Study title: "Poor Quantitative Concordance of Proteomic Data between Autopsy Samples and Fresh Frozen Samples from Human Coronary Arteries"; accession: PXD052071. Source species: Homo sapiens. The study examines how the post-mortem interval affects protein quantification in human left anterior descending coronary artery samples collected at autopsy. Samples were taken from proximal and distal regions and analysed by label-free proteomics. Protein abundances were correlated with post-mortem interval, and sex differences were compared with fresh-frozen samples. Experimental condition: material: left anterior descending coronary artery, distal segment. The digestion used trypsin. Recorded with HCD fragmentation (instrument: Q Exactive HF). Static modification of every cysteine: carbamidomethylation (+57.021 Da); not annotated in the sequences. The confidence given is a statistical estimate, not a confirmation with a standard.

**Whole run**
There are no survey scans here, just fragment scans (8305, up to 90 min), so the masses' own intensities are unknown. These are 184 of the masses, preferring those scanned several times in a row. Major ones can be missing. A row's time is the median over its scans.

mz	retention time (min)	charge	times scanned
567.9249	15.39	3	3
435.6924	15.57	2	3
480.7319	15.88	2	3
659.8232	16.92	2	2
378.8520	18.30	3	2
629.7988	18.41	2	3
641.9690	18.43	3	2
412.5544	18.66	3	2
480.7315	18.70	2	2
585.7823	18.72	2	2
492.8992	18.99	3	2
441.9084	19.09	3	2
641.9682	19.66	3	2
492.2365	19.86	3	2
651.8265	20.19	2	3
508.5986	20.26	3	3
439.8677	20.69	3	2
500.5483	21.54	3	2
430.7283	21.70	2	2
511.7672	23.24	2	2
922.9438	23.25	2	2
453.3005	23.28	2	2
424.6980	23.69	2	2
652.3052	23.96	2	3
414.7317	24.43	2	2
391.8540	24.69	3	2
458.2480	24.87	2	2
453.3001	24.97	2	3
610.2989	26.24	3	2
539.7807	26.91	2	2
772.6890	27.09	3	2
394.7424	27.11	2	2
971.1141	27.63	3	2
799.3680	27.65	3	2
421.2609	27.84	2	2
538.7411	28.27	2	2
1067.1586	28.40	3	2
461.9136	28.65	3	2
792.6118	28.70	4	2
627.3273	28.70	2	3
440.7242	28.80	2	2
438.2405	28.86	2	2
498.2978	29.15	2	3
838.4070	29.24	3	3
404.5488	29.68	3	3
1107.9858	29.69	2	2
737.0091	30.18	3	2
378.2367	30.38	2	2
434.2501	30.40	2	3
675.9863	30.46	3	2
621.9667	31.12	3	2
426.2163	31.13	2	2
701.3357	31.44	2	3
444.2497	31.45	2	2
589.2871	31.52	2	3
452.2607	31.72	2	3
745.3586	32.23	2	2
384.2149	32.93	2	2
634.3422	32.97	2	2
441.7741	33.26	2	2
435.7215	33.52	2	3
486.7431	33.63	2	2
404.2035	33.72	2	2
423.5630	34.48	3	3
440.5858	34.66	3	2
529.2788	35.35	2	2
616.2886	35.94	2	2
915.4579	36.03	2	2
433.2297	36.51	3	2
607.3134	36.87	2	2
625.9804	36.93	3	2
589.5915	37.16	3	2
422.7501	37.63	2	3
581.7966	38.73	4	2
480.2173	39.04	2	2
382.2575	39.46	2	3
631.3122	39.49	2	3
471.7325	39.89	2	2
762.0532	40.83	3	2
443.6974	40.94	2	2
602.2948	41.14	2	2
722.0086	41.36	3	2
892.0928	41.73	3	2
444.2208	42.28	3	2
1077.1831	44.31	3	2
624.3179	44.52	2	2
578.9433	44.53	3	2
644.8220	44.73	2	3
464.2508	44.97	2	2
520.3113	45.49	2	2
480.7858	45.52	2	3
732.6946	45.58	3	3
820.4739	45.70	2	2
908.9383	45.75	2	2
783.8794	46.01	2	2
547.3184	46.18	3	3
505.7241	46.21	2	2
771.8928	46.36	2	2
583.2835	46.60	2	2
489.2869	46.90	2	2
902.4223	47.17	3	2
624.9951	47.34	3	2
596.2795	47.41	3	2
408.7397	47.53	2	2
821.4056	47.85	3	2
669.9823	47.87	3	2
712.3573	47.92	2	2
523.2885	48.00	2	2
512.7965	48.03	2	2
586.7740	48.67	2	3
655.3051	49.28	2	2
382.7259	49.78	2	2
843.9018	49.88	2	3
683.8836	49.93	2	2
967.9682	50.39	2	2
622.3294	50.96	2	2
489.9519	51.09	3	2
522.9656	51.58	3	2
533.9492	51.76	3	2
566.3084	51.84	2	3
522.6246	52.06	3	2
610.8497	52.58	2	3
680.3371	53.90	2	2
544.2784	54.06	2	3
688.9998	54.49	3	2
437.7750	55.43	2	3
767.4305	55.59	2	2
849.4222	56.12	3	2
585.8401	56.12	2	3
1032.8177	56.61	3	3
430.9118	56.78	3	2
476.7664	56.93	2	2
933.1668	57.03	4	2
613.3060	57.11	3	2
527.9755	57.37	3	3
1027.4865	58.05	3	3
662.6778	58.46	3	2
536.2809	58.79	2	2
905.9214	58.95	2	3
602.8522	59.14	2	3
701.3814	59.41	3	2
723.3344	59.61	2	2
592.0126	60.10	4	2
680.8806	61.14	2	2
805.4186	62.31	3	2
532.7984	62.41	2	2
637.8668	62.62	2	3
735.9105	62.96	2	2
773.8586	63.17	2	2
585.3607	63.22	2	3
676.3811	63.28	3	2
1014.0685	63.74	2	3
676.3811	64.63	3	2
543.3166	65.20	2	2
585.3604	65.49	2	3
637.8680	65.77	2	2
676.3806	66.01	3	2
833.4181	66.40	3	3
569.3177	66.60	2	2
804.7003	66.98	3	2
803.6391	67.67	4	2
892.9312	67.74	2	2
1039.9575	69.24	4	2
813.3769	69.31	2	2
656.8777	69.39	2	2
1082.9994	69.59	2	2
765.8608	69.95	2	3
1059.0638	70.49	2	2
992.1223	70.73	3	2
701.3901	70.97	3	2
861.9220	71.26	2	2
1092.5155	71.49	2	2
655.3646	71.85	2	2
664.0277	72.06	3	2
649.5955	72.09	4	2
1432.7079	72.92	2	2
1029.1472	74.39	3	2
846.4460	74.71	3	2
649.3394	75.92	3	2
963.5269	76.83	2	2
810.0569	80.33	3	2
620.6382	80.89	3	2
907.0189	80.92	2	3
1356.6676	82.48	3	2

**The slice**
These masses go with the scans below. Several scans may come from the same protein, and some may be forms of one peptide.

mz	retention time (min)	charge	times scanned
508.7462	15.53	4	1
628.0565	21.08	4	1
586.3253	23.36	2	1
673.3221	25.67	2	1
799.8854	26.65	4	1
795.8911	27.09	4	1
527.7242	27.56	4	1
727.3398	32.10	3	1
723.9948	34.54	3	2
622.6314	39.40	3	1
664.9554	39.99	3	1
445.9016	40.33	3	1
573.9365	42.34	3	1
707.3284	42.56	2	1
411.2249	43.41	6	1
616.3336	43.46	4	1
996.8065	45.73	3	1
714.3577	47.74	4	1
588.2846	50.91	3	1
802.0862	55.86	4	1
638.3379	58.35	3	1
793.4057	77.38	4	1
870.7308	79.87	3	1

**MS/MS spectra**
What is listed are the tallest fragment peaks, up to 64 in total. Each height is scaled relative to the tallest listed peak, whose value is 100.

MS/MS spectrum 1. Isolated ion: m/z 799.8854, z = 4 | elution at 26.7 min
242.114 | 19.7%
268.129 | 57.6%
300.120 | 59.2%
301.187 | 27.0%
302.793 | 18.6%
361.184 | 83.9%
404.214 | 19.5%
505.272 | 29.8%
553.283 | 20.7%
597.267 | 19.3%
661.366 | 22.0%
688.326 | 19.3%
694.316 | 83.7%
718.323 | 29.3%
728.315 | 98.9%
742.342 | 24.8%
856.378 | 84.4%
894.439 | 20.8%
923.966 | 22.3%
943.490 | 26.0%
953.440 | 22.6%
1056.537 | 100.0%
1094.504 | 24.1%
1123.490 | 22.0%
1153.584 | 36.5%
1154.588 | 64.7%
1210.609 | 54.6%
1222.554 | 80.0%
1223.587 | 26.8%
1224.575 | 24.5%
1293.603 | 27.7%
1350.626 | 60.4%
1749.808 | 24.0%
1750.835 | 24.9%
Candidates, best first: no peptide assigned

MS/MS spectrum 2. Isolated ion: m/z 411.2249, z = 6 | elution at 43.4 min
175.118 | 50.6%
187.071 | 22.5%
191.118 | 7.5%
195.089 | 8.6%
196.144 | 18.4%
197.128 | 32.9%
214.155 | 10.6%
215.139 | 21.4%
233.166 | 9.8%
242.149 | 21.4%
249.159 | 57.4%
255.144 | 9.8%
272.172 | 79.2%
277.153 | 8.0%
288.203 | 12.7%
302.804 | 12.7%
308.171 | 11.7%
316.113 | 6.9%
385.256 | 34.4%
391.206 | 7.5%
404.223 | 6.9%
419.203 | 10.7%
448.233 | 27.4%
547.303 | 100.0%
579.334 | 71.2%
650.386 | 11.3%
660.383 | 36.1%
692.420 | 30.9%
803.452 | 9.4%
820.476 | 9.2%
Candidates, best first:
1) HRPRPYPPNVGEEIQIGHIPR	0.90
Peaks accounted for: 175.118 -> y1, 255.144 -> y2-NH3, 272.172 -> y2, 308.171 -> internal IGH, 316.113 -> internal GEE, 385.256 -> y3, 404.223 -> b6^2, 579.334 -> y5, 692.420 -> y6, 803.452 -> y7-NH3, 820.476 -> y7

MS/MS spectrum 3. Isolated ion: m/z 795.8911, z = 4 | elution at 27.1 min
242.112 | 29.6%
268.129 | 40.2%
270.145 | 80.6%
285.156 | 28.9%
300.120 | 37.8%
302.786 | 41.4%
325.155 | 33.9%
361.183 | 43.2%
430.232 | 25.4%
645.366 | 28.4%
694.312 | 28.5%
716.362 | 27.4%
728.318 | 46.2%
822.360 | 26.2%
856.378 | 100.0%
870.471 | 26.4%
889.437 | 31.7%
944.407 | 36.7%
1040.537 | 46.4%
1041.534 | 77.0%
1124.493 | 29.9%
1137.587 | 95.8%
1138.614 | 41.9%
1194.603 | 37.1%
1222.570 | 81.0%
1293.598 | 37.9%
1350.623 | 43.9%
Candidates, best first:
1) GAP[+15.9949]GEKGEGGPP[+15.9949]GVAGPP[+15.9949]GGSGPAGPP[+15.9949]GPQGVKGER	0.30
Peaks accounted for: 242.112 -> b3, 268.129 -> internal GPP[+15.9949], 270.145 -> internal P[+15.9949]GV, 285.156 -> internal QGV, 361.183 -> y3, 645.366 -> y6, 856.378 -> b10, 870.471 -> y8, 1040.537 -> y10, 1137.587 -> y11, 1194.603 -> y12, 1222.570 -> b14, 1293.598 -> b15, 1350.623 -> b16

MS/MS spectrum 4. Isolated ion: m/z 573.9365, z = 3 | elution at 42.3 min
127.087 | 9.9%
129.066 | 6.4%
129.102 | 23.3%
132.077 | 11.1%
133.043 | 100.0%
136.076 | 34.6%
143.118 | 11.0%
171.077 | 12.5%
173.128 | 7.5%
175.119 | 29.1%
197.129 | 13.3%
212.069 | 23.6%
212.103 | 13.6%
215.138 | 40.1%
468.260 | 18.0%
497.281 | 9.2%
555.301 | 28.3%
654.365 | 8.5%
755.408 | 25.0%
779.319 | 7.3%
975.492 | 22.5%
Candidates, best first:
1) EICPGGMGYTVSGVHR	0.90
Peaks accounted for: 133.043 -> imm(C(cam)), 136.076 -> imm(Y), 175.119 -> y1, 212.103 -> internal PGG, 215.138 -> a2, 468.260 -> y4, 555.301 -> y5, 654.365 -> y6, 755.408 -> y7, 975.492 -> y9

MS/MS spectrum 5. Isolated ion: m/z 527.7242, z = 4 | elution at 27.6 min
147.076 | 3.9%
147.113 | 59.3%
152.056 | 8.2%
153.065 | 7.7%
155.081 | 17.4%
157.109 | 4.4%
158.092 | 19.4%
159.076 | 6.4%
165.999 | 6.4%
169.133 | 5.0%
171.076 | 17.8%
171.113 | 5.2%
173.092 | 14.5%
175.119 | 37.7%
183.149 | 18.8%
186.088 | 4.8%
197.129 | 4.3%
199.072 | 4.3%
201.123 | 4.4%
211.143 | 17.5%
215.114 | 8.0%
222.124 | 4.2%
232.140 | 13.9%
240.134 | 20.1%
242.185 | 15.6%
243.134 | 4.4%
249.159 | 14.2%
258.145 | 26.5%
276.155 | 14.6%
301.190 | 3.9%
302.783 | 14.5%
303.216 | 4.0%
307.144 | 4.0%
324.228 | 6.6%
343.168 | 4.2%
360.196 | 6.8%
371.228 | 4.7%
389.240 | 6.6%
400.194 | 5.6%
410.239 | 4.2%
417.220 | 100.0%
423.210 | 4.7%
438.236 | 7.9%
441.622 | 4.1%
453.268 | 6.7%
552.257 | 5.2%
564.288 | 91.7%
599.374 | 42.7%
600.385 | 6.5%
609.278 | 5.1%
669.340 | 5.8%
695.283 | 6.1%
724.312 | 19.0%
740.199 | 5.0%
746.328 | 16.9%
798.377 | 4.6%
Candidates, best first:
1) RHEEGHM[+15.9949]LN[+0.9840]CTCFGQGR isolated at M+2	0.85
Peaks accounted for: 157.109 -> y1-H2O, 158.092 -> y1-NH3, 175.119 -> y1, 186.088 -> internal GQ, 215.114 -> y2-NH3, 232.140 -> y2, 276.155 -> b2-H2O, 343.168 -> y3-NH3, 360.196 -> y3, 400.194 -> y4-NH3, 417.220 -> y4, 423.210 -> b3, 552.257 -> b4, 564.288 -> y5, 609.278 -> b5, 724.312 -> y6, 746.328 -> b6

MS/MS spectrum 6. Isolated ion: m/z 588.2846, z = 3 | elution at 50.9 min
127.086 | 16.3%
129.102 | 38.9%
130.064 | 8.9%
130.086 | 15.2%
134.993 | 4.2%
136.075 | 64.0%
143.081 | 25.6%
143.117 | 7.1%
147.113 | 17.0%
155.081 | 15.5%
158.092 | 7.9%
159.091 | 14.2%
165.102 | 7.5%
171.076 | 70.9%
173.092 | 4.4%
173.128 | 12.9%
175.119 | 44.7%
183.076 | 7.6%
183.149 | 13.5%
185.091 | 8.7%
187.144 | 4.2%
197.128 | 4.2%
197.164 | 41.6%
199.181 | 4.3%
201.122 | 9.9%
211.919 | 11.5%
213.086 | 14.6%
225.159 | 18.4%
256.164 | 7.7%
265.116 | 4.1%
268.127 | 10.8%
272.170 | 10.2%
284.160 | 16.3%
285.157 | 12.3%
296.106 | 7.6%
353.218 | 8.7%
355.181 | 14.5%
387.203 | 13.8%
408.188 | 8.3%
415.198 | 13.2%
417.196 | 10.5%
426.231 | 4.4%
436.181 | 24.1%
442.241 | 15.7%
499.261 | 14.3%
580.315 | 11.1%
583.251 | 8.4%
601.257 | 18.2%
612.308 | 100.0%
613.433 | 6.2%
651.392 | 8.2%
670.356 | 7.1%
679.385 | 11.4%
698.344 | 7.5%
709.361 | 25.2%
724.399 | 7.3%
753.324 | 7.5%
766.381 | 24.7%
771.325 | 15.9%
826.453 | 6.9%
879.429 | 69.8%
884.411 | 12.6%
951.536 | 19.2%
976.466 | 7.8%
Candidates, best first:
1) EGPP[+15.9949]GFP[+15.9949]GLP[+15.9949]GPP[+15.9949]GPP[+15.9949]GR	0.65
2) EGPP[+15.9949]GFP[+15.9949]GLP[+15.9949]GPP[+15.9949]GP[+15.9949]PGR	0.05
Localization is not certain.
Fragments explained for the leading candidate: 158.092 -> y1-NH3, 175.119 -> y1, 268.127 -> internal GPP[+15.9949], 284.160 -> internal P[+15.9949]GL, 355.181 -> y7^2, 415.198 -> internal PP[+15.9949]GF, 436.181 -> b5-H2O, 442.241 -> y4, 499.261 -> y5, 583.251 -> b6-H2O, 601.257 -> b6, 612.308 -> y6, 709.361 -> y7, 753.324 -> b8-H2O, 766.381 -> y8, 771.325 -> b8, 879.429 -> y9, 884.411 -> b9

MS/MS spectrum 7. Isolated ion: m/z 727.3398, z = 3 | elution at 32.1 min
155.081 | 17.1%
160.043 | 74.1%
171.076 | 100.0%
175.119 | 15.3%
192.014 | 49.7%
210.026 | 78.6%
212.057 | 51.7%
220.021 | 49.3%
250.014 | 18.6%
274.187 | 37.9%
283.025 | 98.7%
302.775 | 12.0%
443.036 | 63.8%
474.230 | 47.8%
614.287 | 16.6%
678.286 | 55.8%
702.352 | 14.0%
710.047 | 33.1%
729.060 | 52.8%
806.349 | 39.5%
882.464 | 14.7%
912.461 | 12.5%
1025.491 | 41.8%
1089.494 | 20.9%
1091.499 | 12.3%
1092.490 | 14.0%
Candidates, best first:
1) GAAGPP[+15.9949]GPP[+15.9949]GAAGTP[+15.9949]GLQGM[+15.9949]P[+15.9949]GER	0.30
Peaks accounted for: 175.119 -> y1, 474.230 -> y4, 614.287 -> y6-CH4SO, 678.286 -> y6, 806.349 -> y7, 1089.494 -> y10, 1091.499 -> b14

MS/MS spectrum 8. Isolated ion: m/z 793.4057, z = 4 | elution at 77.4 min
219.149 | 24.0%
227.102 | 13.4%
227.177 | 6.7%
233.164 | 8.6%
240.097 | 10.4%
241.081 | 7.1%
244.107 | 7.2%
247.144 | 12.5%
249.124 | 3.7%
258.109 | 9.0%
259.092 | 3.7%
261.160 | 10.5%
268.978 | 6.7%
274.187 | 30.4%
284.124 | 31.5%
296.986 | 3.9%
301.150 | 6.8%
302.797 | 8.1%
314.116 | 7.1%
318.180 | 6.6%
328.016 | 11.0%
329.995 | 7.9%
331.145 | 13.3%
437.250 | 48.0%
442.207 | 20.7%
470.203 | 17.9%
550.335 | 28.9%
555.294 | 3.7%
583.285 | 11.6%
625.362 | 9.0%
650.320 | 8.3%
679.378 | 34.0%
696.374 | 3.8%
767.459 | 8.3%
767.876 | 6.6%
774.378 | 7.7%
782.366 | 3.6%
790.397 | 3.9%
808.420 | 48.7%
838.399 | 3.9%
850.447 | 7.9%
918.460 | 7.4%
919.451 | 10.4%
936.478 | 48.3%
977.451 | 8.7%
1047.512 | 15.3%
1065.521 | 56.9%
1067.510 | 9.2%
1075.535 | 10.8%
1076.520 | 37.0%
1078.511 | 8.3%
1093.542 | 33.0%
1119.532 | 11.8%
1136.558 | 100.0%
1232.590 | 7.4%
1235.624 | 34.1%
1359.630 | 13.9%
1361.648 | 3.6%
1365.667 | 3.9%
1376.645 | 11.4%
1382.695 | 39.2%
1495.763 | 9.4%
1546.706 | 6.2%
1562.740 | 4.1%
Candidates, best first:
1) QAMLGQVHEVPEGWLIFVAEQEELYVR	0.99
Peaks accounted for: 219.149 -> internal FV-CO, 227.102 -> internal PE, 227.177 -> internal LI, 233.164 -> internal IF-CO, 240.097 -> internal EQ-H2O, 241.081 -> internal EE-H2O, 244.107 -> internal GW, 247.144 -> internal FV, 258.109 -> internal EQ, 259.092 -> internal EE, 261.160 -> internal IF, 274.187 -> y2, 284.124 -> internal PEG, 314.116 -> b3-NH3, 318.180 -> internal FVA, 331.145 -> b3, 437.250 -> y3, 470.203 -> internal PEGW, 550.335 -> y4, 583.285 -> internal PEGWL, 679.378 -> y5, 696.374 -> internal PEGWLI, 808.420 -> y6, 918.460 -> y7-H2O, 919.451 -> y7-NH3, 936.478 -> y7, 977.451 -> b9-NH3, 1047.512 -> y8-H2O, 1065.521 -> y8, 1075.535 -> b10-H2O, 1076.520 -> b10-NH3, 1093.542 -> b10, 1119.532 -> y9-NH3, 1136.558 -> y9, 1235.624 -> y10, 1359.630 -> b13-NH3, 1365.667 -> y11-NH3, 1382.695 -> y11, 1562.740 -> b14

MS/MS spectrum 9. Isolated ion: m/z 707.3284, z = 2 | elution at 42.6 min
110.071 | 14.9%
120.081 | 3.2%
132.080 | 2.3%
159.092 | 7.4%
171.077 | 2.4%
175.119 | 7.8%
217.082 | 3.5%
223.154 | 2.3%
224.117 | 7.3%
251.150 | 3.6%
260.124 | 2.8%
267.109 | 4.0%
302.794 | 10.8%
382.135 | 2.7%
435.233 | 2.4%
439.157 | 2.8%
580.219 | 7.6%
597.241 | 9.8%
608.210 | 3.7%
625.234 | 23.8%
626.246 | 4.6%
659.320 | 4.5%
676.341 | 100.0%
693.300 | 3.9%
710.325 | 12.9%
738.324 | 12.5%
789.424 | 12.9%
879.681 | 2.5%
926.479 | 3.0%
Candidates, best first:
1) WGDEHIPGSPYR	0.90
Peaks accounted for: 110.071 -> imm(H), 159.092 -> imm(W), 175.119 -> y1, 223.154 -> internal HI-CO, 251.150 -> internal HI, 267.109 -> internal EH, 382.135 -> internal DEH, 435.233 -> y3, 439.157 -> internal GDEH, 597.241 -> a5, 625.234 -> b5, 659.320 -> y6-NH3, 676.341 -> y6, 710.325 -> a6, 738.324 -> b6, 789.424 -> y7, 926.479 -> y8

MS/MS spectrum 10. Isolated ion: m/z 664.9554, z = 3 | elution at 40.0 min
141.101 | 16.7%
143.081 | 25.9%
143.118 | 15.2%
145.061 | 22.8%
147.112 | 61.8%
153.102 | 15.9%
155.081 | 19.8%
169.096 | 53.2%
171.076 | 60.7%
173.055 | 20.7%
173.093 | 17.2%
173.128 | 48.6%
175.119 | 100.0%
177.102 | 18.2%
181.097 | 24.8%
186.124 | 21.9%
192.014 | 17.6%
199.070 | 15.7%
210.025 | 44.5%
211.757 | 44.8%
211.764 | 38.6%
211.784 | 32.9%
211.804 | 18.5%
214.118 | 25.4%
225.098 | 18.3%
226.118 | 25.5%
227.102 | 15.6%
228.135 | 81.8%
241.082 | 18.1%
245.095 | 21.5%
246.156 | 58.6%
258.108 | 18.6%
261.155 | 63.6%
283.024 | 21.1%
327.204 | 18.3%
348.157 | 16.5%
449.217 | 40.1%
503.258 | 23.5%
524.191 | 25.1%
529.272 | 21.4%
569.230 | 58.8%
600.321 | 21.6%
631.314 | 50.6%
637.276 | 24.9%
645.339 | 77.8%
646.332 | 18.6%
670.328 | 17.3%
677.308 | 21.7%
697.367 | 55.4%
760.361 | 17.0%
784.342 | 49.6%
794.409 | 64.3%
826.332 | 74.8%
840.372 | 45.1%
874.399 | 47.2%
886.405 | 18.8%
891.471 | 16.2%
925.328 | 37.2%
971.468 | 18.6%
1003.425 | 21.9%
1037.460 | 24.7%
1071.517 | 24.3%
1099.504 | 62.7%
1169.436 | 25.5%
Candidates, best first:
1) GDPECHLFYNEQQEAR	0.99
Peaks accounted for: 145.061 -> a2, 173.055 -> b2, 175.119 -> y1, 246.156 -> y2, 503.258 -> y4, 631.314 -> y5, 760.361 -> y6, 874.399 -> y7, 1037.460 -> y8

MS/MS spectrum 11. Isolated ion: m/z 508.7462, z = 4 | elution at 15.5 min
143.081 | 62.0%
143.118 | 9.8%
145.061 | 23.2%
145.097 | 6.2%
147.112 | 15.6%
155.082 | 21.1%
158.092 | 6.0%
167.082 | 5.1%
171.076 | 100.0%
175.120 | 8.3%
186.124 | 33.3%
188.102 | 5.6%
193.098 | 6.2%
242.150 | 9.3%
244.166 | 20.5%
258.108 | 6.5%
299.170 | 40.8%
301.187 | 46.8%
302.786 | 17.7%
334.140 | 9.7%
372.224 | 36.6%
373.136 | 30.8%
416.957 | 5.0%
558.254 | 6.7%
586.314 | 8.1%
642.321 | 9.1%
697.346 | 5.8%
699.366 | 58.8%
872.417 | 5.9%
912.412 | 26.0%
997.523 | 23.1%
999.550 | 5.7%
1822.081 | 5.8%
Candidates, best first:
1) GSP[+15.9949]GSDGKP[+15.9949]GYP[+15.9949]GKP[+15.9949]GLDGPK	0.35
Peaks accounted for: 145.061 -> b2, 147.112 -> y1, 244.166 -> y2, 258.108 -> b3, 299.170 -> internal GKP[+15.9949], 301.187 -> y3, 334.140 -> internal P[+15.9949]GY, 373.136 -> internal P[+15.9949]GSD, 558.254 -> internal P[+15.9949]GSDGK, 586.314 -> y6, 699.366 -> y7, 997.523 -> y10

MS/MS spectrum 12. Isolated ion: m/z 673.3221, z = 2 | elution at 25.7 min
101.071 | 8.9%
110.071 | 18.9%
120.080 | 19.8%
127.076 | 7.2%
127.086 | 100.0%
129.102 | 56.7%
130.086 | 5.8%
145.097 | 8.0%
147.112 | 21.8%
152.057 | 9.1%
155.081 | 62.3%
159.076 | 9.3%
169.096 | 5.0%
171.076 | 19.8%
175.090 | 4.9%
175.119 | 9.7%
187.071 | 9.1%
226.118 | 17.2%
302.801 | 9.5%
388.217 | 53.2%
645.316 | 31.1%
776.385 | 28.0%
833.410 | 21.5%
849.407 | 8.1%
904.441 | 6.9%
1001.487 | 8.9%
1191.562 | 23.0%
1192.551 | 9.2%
Candidates, best first:
1) GETGPAGPAGYP[+15.9949]GAK	0.70
Peaks accounted for: 129.102 -> y1-H2O, 130.086 -> y1-NH3, 147.112 -> y1, 159.076 -> a2, 187.071 -> b2, 226.118 -> internal GPA, 388.217 -> y4, 776.385 -> y8, 833.410 -> y9, 904.441 -> y10, 1001.487 -> y11

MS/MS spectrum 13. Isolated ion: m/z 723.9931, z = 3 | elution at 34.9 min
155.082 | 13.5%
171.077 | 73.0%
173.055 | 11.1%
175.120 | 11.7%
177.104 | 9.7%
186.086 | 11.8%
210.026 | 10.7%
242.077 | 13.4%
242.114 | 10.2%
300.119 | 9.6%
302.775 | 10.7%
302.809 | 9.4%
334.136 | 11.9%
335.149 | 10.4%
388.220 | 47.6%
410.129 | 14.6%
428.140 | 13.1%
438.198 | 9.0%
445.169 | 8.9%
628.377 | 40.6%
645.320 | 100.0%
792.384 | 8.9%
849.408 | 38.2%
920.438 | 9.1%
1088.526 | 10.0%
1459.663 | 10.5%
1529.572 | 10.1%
Candidates, best first:
1) GSDGQP[+15.9949]GPP[+15.9949]GPP[+15.9949]GTAGFP[+15.9949]GSP[+15.9949]GAK	0.30
Peaks accounted for: 155.082 -> internal GP, 171.077 -> internal P[+15.9949]G, 173.055 -> internal DG, 186.086 -> internal GQ, 242.077 -> b3-H2O, 242.114 -> internal QP[+15.9949], 388.220 -> y4, 428.140 -> b5-NH3, 438.198 -> internal P[+15.9949]GPP[+15.9949]G, 445.169 -> b5, 645.320 -> y7, 792.384 -> y8, 849.408 -> y9, 920.438 -> y10

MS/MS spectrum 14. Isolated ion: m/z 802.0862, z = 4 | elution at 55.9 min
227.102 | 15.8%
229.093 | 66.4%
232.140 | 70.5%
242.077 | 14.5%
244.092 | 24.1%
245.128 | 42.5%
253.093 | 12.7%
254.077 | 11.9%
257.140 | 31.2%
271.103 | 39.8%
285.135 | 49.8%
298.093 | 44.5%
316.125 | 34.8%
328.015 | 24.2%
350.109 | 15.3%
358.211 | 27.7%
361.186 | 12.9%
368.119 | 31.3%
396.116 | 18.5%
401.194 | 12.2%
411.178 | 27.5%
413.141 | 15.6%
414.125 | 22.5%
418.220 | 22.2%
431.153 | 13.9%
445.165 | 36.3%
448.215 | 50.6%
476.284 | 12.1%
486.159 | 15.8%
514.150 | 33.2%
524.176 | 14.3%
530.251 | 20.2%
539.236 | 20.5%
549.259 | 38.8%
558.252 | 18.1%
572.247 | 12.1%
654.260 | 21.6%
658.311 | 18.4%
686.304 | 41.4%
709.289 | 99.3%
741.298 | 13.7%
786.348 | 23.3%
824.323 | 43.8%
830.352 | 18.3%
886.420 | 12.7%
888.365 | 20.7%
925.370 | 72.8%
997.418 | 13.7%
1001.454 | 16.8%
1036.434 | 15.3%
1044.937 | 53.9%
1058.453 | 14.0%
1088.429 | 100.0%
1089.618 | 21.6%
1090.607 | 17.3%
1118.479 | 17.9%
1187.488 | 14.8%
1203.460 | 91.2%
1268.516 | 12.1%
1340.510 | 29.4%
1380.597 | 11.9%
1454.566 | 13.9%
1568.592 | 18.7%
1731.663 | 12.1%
Candidates, best first:
1) GGNSNGALCHFPFLYNNHN[+0.9840]YTDCTSEGR isolated at M+2	0.90
Peaks accounted for: 229.093 -> b3, 232.140 -> y2, 245.128 -> internal FP, 253.093 -> internal HN[+0.9840], 257.140 -> internal HF-CO, 285.135 -> internal HF, 316.125 -> b4, 358.211 -> internal PFL, 361.186 -> y3, 411.178 -> internal LCH, 413.141 -> b5-NH3, 445.165 -> internal CHF, 448.215 -> y4, 549.259 -> y5, 558.252 -> internal LCHF, 709.289 -> y6, 824.323 -> y7, 925.370 -> y8, 1036.434 -> y17-NH3^2, 1044.937 -> y17^2, 1058.453 -> b19^2, 1088.429 -> y9, 1118.479 -> y18^2, 1203.460 -> y10, 1340.510 -> y11, 1454.566 -> y12, 1568.592 -> y13, 1731.663 -> y14

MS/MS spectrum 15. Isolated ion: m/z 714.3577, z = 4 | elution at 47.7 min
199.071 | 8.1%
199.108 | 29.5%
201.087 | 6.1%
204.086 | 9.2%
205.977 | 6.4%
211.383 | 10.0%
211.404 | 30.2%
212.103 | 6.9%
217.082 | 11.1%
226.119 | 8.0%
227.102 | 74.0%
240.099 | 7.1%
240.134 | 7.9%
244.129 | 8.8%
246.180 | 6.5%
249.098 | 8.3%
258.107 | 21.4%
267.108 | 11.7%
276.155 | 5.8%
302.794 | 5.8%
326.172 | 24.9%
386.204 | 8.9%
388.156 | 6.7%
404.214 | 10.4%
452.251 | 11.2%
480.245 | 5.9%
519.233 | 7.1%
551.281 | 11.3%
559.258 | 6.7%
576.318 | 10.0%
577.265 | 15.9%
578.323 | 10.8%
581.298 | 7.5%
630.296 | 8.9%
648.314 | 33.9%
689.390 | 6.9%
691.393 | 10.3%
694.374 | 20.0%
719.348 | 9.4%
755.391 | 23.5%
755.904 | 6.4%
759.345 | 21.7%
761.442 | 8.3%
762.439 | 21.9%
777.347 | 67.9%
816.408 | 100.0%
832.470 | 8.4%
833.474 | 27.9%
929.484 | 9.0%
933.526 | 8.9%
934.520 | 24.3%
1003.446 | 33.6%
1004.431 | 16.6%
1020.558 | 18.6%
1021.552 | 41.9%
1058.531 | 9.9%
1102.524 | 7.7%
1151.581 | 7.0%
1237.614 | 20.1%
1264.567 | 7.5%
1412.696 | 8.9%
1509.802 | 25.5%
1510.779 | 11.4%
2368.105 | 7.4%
Candidates, best first:
1) EHGPGVAEPEVATAPPEKEIPSLDQEK	0.99
Peaks accounted for: 199.108 -> internal EP-CO, 201.087 -> internal AE, 212.103 -> internal GPG, 226.119 -> internal ATA-H2O, 227.102 -> internal EP, 240.099 -> internal QE-H2O, 244.129 -> internal ATA, 249.098 -> b2-H2O, 258.107 -> internal QE, 267.108 -> b2, 276.155 -> y2, 326.172 -> internal PEV, 386.204 -> y3-H2O, 404.214 -> y3, 452.251 -> internal PPEK, 519.233 -> y4, 551.281 -> internal PGVAEP, 559.258 -> b6-H2O, 577.265 -> b6, 630.296 -> b7-H2O, 648.314 -> b7, 694.374 -> internal PPEKEI, 719.348 -> y6, 755.391 -> y13^2, 759.345 -> b8-H2O, 777.347 -> b8, 816.408 -> y7, 929.484 -> y8, 1003.446 -> b10, 1058.531 -> y9, 1102.524 -> b11, 1509.802 -> y13

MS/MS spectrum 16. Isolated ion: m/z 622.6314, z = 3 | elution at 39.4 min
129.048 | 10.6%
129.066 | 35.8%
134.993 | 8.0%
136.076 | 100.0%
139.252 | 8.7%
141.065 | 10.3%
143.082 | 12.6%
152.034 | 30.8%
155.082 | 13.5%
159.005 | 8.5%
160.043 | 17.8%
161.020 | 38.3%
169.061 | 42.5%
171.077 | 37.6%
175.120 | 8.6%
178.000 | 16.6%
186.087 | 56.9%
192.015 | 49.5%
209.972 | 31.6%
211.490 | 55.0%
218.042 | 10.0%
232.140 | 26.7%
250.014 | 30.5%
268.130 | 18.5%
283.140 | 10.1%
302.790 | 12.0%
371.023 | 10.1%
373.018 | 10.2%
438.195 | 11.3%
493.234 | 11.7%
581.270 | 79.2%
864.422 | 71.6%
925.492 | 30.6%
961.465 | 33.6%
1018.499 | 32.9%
Candidates, best first:
1) GQP[+15.9949]GPP[+15.9949]GPQGPP[+15.9949]GIGYEGR	0.30
Peaks accounted for: 136.076 -> imm(Y), 143.082 -> internal P[+15.9949]G-CO, 155.082 -> internal GP, 169.061 -> b2-NH3, 171.077 -> internal P[+15.9949]G, 175.120 -> y1, 186.087 -> b2, 232.140 -> y2, 268.130 -> internal P[+15.9949]GP, 283.140 -> internal GPQ, 581.270 -> y5, 864.422 -> y8, 961.465 -> y9, 1018.499 -> y10

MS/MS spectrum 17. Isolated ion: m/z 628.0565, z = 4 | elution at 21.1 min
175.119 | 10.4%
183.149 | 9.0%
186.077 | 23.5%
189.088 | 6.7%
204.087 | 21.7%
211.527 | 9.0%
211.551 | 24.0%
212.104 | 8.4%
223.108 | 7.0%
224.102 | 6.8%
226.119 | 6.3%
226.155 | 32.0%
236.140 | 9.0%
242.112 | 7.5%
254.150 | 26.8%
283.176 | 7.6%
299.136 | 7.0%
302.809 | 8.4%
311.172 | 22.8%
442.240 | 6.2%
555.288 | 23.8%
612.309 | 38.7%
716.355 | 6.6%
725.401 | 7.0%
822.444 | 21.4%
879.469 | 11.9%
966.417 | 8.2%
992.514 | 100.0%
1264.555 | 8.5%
Candidates, best first:
1) GPVGPSGP[+15.9949]P[+15.9949]GKDGTSGHP[+15.9949]GPIGP[+15.9949]P[+15.9949]GPR	0.20
2) GPVGP[+15.9949]SGPP[+15.9949]GKDGTSGHP[+15.9949]GPIGP[+15.9949]P[+15.9949]GPR	0.20
Localization is not certain.
Fragments explained for the leading candidate: 175.119 -> y1, 189.088 -> internal TS, 224.102 -> internal GPS-H2O, 226.155 -> a3, 236.140 -> b3-H2O, 242.112 -> internal GPS, 254.150 -> b3, 283.176 -> a4, 299.136 -> internal GPSG, 311.172 -> b4, 442.240 -> y4, 555.288 -> y5, 612.309 -> y6, 716.355 -> y15^2, 725.401 -> y7, 822.444 -> y8, 879.469 -> y9, 992.514 -> y10

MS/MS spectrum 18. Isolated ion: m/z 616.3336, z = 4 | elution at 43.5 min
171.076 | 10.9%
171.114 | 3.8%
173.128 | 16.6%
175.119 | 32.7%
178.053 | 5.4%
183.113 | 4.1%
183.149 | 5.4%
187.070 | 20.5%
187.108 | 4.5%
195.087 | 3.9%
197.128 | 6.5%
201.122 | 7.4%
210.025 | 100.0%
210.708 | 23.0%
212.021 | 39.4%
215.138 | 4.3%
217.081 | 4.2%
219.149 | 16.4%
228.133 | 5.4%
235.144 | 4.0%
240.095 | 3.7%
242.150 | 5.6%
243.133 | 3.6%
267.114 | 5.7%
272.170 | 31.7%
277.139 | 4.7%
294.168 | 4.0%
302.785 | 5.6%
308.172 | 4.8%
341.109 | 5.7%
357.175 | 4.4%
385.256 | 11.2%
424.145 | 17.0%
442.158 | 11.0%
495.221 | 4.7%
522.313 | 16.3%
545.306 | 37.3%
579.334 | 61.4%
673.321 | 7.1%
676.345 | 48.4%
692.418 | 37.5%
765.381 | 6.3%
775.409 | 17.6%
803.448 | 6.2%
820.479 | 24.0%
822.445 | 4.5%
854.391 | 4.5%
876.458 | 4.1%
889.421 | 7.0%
Same neutral mass as scan 2, in a different charge state and at about the same time. Shared peaks include that scan's y1, y2, y3, y5, y6 and y7.
Candidates, best first:
1) HRPRPYPPNVGEEIQIGHIPR	0.99
Peaks accounted for: 175.119 -> y1, 183.113 -> b4^3, 187.108 -> b3-H2O^2, 272.170 -> y2, 277.139 -> b2-NH3, 294.168 -> b2, 308.172 -> internal IGH, 385.256 -> y3, 522.313 -> y4, 579.334 -> y5, 692.418 -> y6, 765.381 -> b13^2, 803.448 -> y7-NH3, 820.479 -> y7

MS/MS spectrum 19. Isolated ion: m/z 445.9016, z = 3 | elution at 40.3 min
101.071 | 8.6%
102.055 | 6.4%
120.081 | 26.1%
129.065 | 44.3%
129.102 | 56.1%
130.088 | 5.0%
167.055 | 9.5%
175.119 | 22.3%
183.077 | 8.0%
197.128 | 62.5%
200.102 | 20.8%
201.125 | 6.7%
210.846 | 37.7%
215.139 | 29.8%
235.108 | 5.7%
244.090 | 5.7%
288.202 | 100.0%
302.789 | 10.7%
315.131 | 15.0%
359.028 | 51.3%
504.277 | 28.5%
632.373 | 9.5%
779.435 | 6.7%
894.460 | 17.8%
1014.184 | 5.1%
Candidates, best first:
1) QEAILNYESLR	0.90
2) EIAQDFKTDLR	0.10
The fragments do not clearly separate these candidates.
Fragments explained for the leading candidate: 101.071 -> a1, 102.055 -> imm(E), 175.119 -> y1, 288.202 -> y2, 504.277 -> y4, 894.460 -> y7

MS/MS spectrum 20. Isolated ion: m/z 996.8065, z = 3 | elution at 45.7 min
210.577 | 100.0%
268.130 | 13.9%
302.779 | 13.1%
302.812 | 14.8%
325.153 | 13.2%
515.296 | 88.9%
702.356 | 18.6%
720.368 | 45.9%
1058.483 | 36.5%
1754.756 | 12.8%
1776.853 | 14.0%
Candidates, best first:
1) GPP[+15.9949]GPQGLP[+15.9949]GLAGTAGEP[+15.9949]GRDGNP[+15.9949]GSDGLP[+15.9949]GR	0.35
Peaks accounted for: 268.130 -> b3, 325.153 -> b4, 515.296 -> y5, 702.356 -> b8-H2O, 720.368 -> b8, 1058.483 -> y11

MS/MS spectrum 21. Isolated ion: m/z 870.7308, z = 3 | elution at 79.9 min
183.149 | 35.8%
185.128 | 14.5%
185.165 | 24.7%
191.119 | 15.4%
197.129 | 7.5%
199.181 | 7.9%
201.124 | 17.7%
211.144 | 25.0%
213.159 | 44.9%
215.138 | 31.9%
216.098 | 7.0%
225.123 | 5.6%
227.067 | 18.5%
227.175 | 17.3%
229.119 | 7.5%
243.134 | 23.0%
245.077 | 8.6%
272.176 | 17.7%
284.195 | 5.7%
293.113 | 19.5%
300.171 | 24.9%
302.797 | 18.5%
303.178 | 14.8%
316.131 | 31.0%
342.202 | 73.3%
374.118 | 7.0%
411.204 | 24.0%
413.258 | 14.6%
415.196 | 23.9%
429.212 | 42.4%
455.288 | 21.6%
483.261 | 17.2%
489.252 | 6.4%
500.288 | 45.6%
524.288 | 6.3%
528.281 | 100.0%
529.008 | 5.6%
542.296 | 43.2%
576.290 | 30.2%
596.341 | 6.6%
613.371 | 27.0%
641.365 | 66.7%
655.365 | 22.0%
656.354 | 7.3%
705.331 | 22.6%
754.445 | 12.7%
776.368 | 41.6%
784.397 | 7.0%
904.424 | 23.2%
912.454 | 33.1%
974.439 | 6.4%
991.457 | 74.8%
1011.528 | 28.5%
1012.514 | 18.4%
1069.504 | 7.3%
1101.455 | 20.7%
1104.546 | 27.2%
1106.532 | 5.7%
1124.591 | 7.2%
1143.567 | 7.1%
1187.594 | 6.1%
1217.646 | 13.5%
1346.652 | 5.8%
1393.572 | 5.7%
Candidates, best first:
1) ELVDEEADEAYELLSQAESWQR	0.99
Peaks accounted for: 215.138 -> a2, 225.123 -> b2-H2O, 243.134 -> b2, 303.178 -> y2, 342.202 -> b3, 374.118 -> internal DEE, 489.252 -> y3, 576.290 -> y4, 705.331 -> y5, 776.368 -> y6, 904.424 -> y7, 974.439 -> y8-NH3, 991.457 -> y8, 1101.455 -> b10, 1104.546 -> y9, 1346.652 -> y11, 1393.572 -> b12

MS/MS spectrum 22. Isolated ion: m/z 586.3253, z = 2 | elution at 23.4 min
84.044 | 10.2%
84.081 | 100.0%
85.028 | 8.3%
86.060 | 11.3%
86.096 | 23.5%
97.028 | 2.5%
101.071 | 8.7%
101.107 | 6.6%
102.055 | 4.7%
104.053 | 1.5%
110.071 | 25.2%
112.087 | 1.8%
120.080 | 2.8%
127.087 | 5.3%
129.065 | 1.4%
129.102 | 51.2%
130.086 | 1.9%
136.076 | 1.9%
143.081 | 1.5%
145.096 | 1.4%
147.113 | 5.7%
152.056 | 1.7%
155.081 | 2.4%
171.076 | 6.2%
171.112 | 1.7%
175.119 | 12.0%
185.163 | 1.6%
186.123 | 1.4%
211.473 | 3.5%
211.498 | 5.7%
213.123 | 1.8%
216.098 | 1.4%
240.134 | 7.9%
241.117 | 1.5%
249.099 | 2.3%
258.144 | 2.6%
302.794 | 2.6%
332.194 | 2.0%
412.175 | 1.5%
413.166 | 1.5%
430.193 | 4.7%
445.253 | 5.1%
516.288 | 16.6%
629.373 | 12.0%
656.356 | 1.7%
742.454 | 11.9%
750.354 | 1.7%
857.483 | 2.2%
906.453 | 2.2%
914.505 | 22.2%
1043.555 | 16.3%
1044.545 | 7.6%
Candidates, best first:
1) KEGDLIAAQAR	0.99
Peaks accounted for: 84.044 -> imm(E-H2O), 84.081 -> imm(K-NH3), 86.096 -> imm(L/I), 101.071 -> imm(Q), 101.107 -> a1, 102.055 -> imm(E), 112.087 -> imm(R-NH3), 175.119 -> y1, 240.134 -> b2-H2O, 241.117 -> b2-NH3, 258.144 -> b2, 413.166 -> b4-NH3, 430.193 -> b4, 445.253 -> y4, 516.288 -> y5, 629.373 -> y6, 656.356 -> b6, 742.454 -> y7, 857.483 -> y8, 914.505 -> y9, 1043.555 -> y10

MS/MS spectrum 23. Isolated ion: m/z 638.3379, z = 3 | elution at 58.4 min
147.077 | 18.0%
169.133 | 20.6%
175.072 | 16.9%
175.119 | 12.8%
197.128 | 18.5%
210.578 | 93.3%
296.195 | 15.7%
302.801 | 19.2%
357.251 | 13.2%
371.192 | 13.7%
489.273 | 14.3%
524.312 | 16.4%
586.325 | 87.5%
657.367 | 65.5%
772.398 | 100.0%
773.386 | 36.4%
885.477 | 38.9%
Candidates, best first:
1) SSPVVIDASTAIDAPSNLR	0.90
Peaks accounted for: 147.077 -> a2, 169.133 -> internal PV-CO, 175.072 -> b2, 175.119 -> y1, 197.128 -> internal PV, 296.195 -> internal PVV, 371.192 -> b4, 489.273 -> y4, 586.325 -> y5, 657.367 -> y6, 772.398 -> y7, 885.477 -> y8

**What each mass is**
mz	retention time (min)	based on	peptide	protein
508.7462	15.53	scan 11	GSP[+15.9949]GSDGKP[+15.9949]GYP[+15.9949]GKP[+15.9949]GLDGPK (only a guess)	COL10A1, if the peptide is right
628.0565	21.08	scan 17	GPVGPSGP[+15.9949]P[+15.9949]GKDGTSGHP[+15.9949]GPIGP[+15.9949]P[+15.9949]GPR (only a guess)	COL3A1, if the peptide is right
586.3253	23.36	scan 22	KEGDLIAAQAR	LMNA
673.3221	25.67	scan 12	GETGPAGPAGYP[+15.9949]GAK (uncertain)	COL10A1, if the peptide is right
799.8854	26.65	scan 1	unlabelled	-
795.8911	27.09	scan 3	GAP[+15.9949]GEKGEGGPP[+15.9949]GVAGPP[+15.9949]GGSGPAGPP[+15.9949]GPQGVKGER (only a guess)	COL3A1, if the peptide is right
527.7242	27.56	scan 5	RHEEGHM[+15.9949]LN[+0.9840]CTCFGQGR isolated at M+2	FN1
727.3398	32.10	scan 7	GAAGPP[+15.9949]GPP[+15.9949]GAAGTP[+15.9949]GLQGM[+15.9949]P[+15.9949]GER (only a guess)	COL3A1, if the peptide is right
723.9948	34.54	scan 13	GSDGQP[+15.9949]GPP[+15.9949]GPP[+15.9949]GTAGFP[+15.9949]GSP[+15.9949]GAK (only a guess)	COL3A1, if the peptide is right
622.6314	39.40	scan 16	GQP[+15.9949]GPP[+15.9949]GPQGPP[+15.9949]GIGYEGR (only a guess)	COL18A1, if the peptide is right
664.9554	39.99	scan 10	GDPECHLFYNEQQEAR	IGFBP2
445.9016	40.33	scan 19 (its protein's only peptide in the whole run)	QEAILNYESLR	GCC2 (rests on one peptide)
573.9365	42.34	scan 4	EICPGGMGYTVSGVHR	LTBP1
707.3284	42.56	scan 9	WGDEHIPGSPYR	FLNA
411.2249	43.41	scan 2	HRPRPYPPNVGEEIQIGHIPR	FN1
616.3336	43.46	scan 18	HRPRPYPPNVGEEIQIGHIPR	FN1
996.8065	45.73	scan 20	GPP[+15.9949]GPQGLP[+15.9949]GLAGTAGEP[+15.9949]GRDGNP[+15.9949]GSDGLP[+15.9949]GR (only a guess)	COL3A1, if the peptide is right
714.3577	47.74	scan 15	EHGPGVAEPEVATAPPEKEIPSLDQEK	LTBP1
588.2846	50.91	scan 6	EGPP[+15.9949]GFP[+15.9949]GLP[+15.9949]GPP[+15.9949]GPP[+15.9949]GR (uncertain)	COL18A1, if the peptide is right
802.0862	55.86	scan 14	GGNSNGALCHFPFLYNNHN[+0.9840]YTDCTSEGR isolated at M+2	FN1
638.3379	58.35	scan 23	SSPVVIDASTAIDAPSNLR	FN1
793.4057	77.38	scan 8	QAMLGQVHEVPEGWLIFVAEQEELYVR	COL18A1
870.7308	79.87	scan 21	ELVDEEADEAYELLSQAESWQR	LAMA4

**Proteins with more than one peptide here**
- Scans 2, 5, 14, 18 and 23: 4 peptides of Fibronectin (FN1, P02751). These scans cover residues 412-439, 534-550, 1983-2001 and 2162-2182 of its 2477 residues.
- Scans 4 and 15: 2 peptides of Latent-transforming growth factor beta-binding protein 1 (LTBP1, Q14766). These scans cover residues 727-742 and 789-815 of its 1721 residues.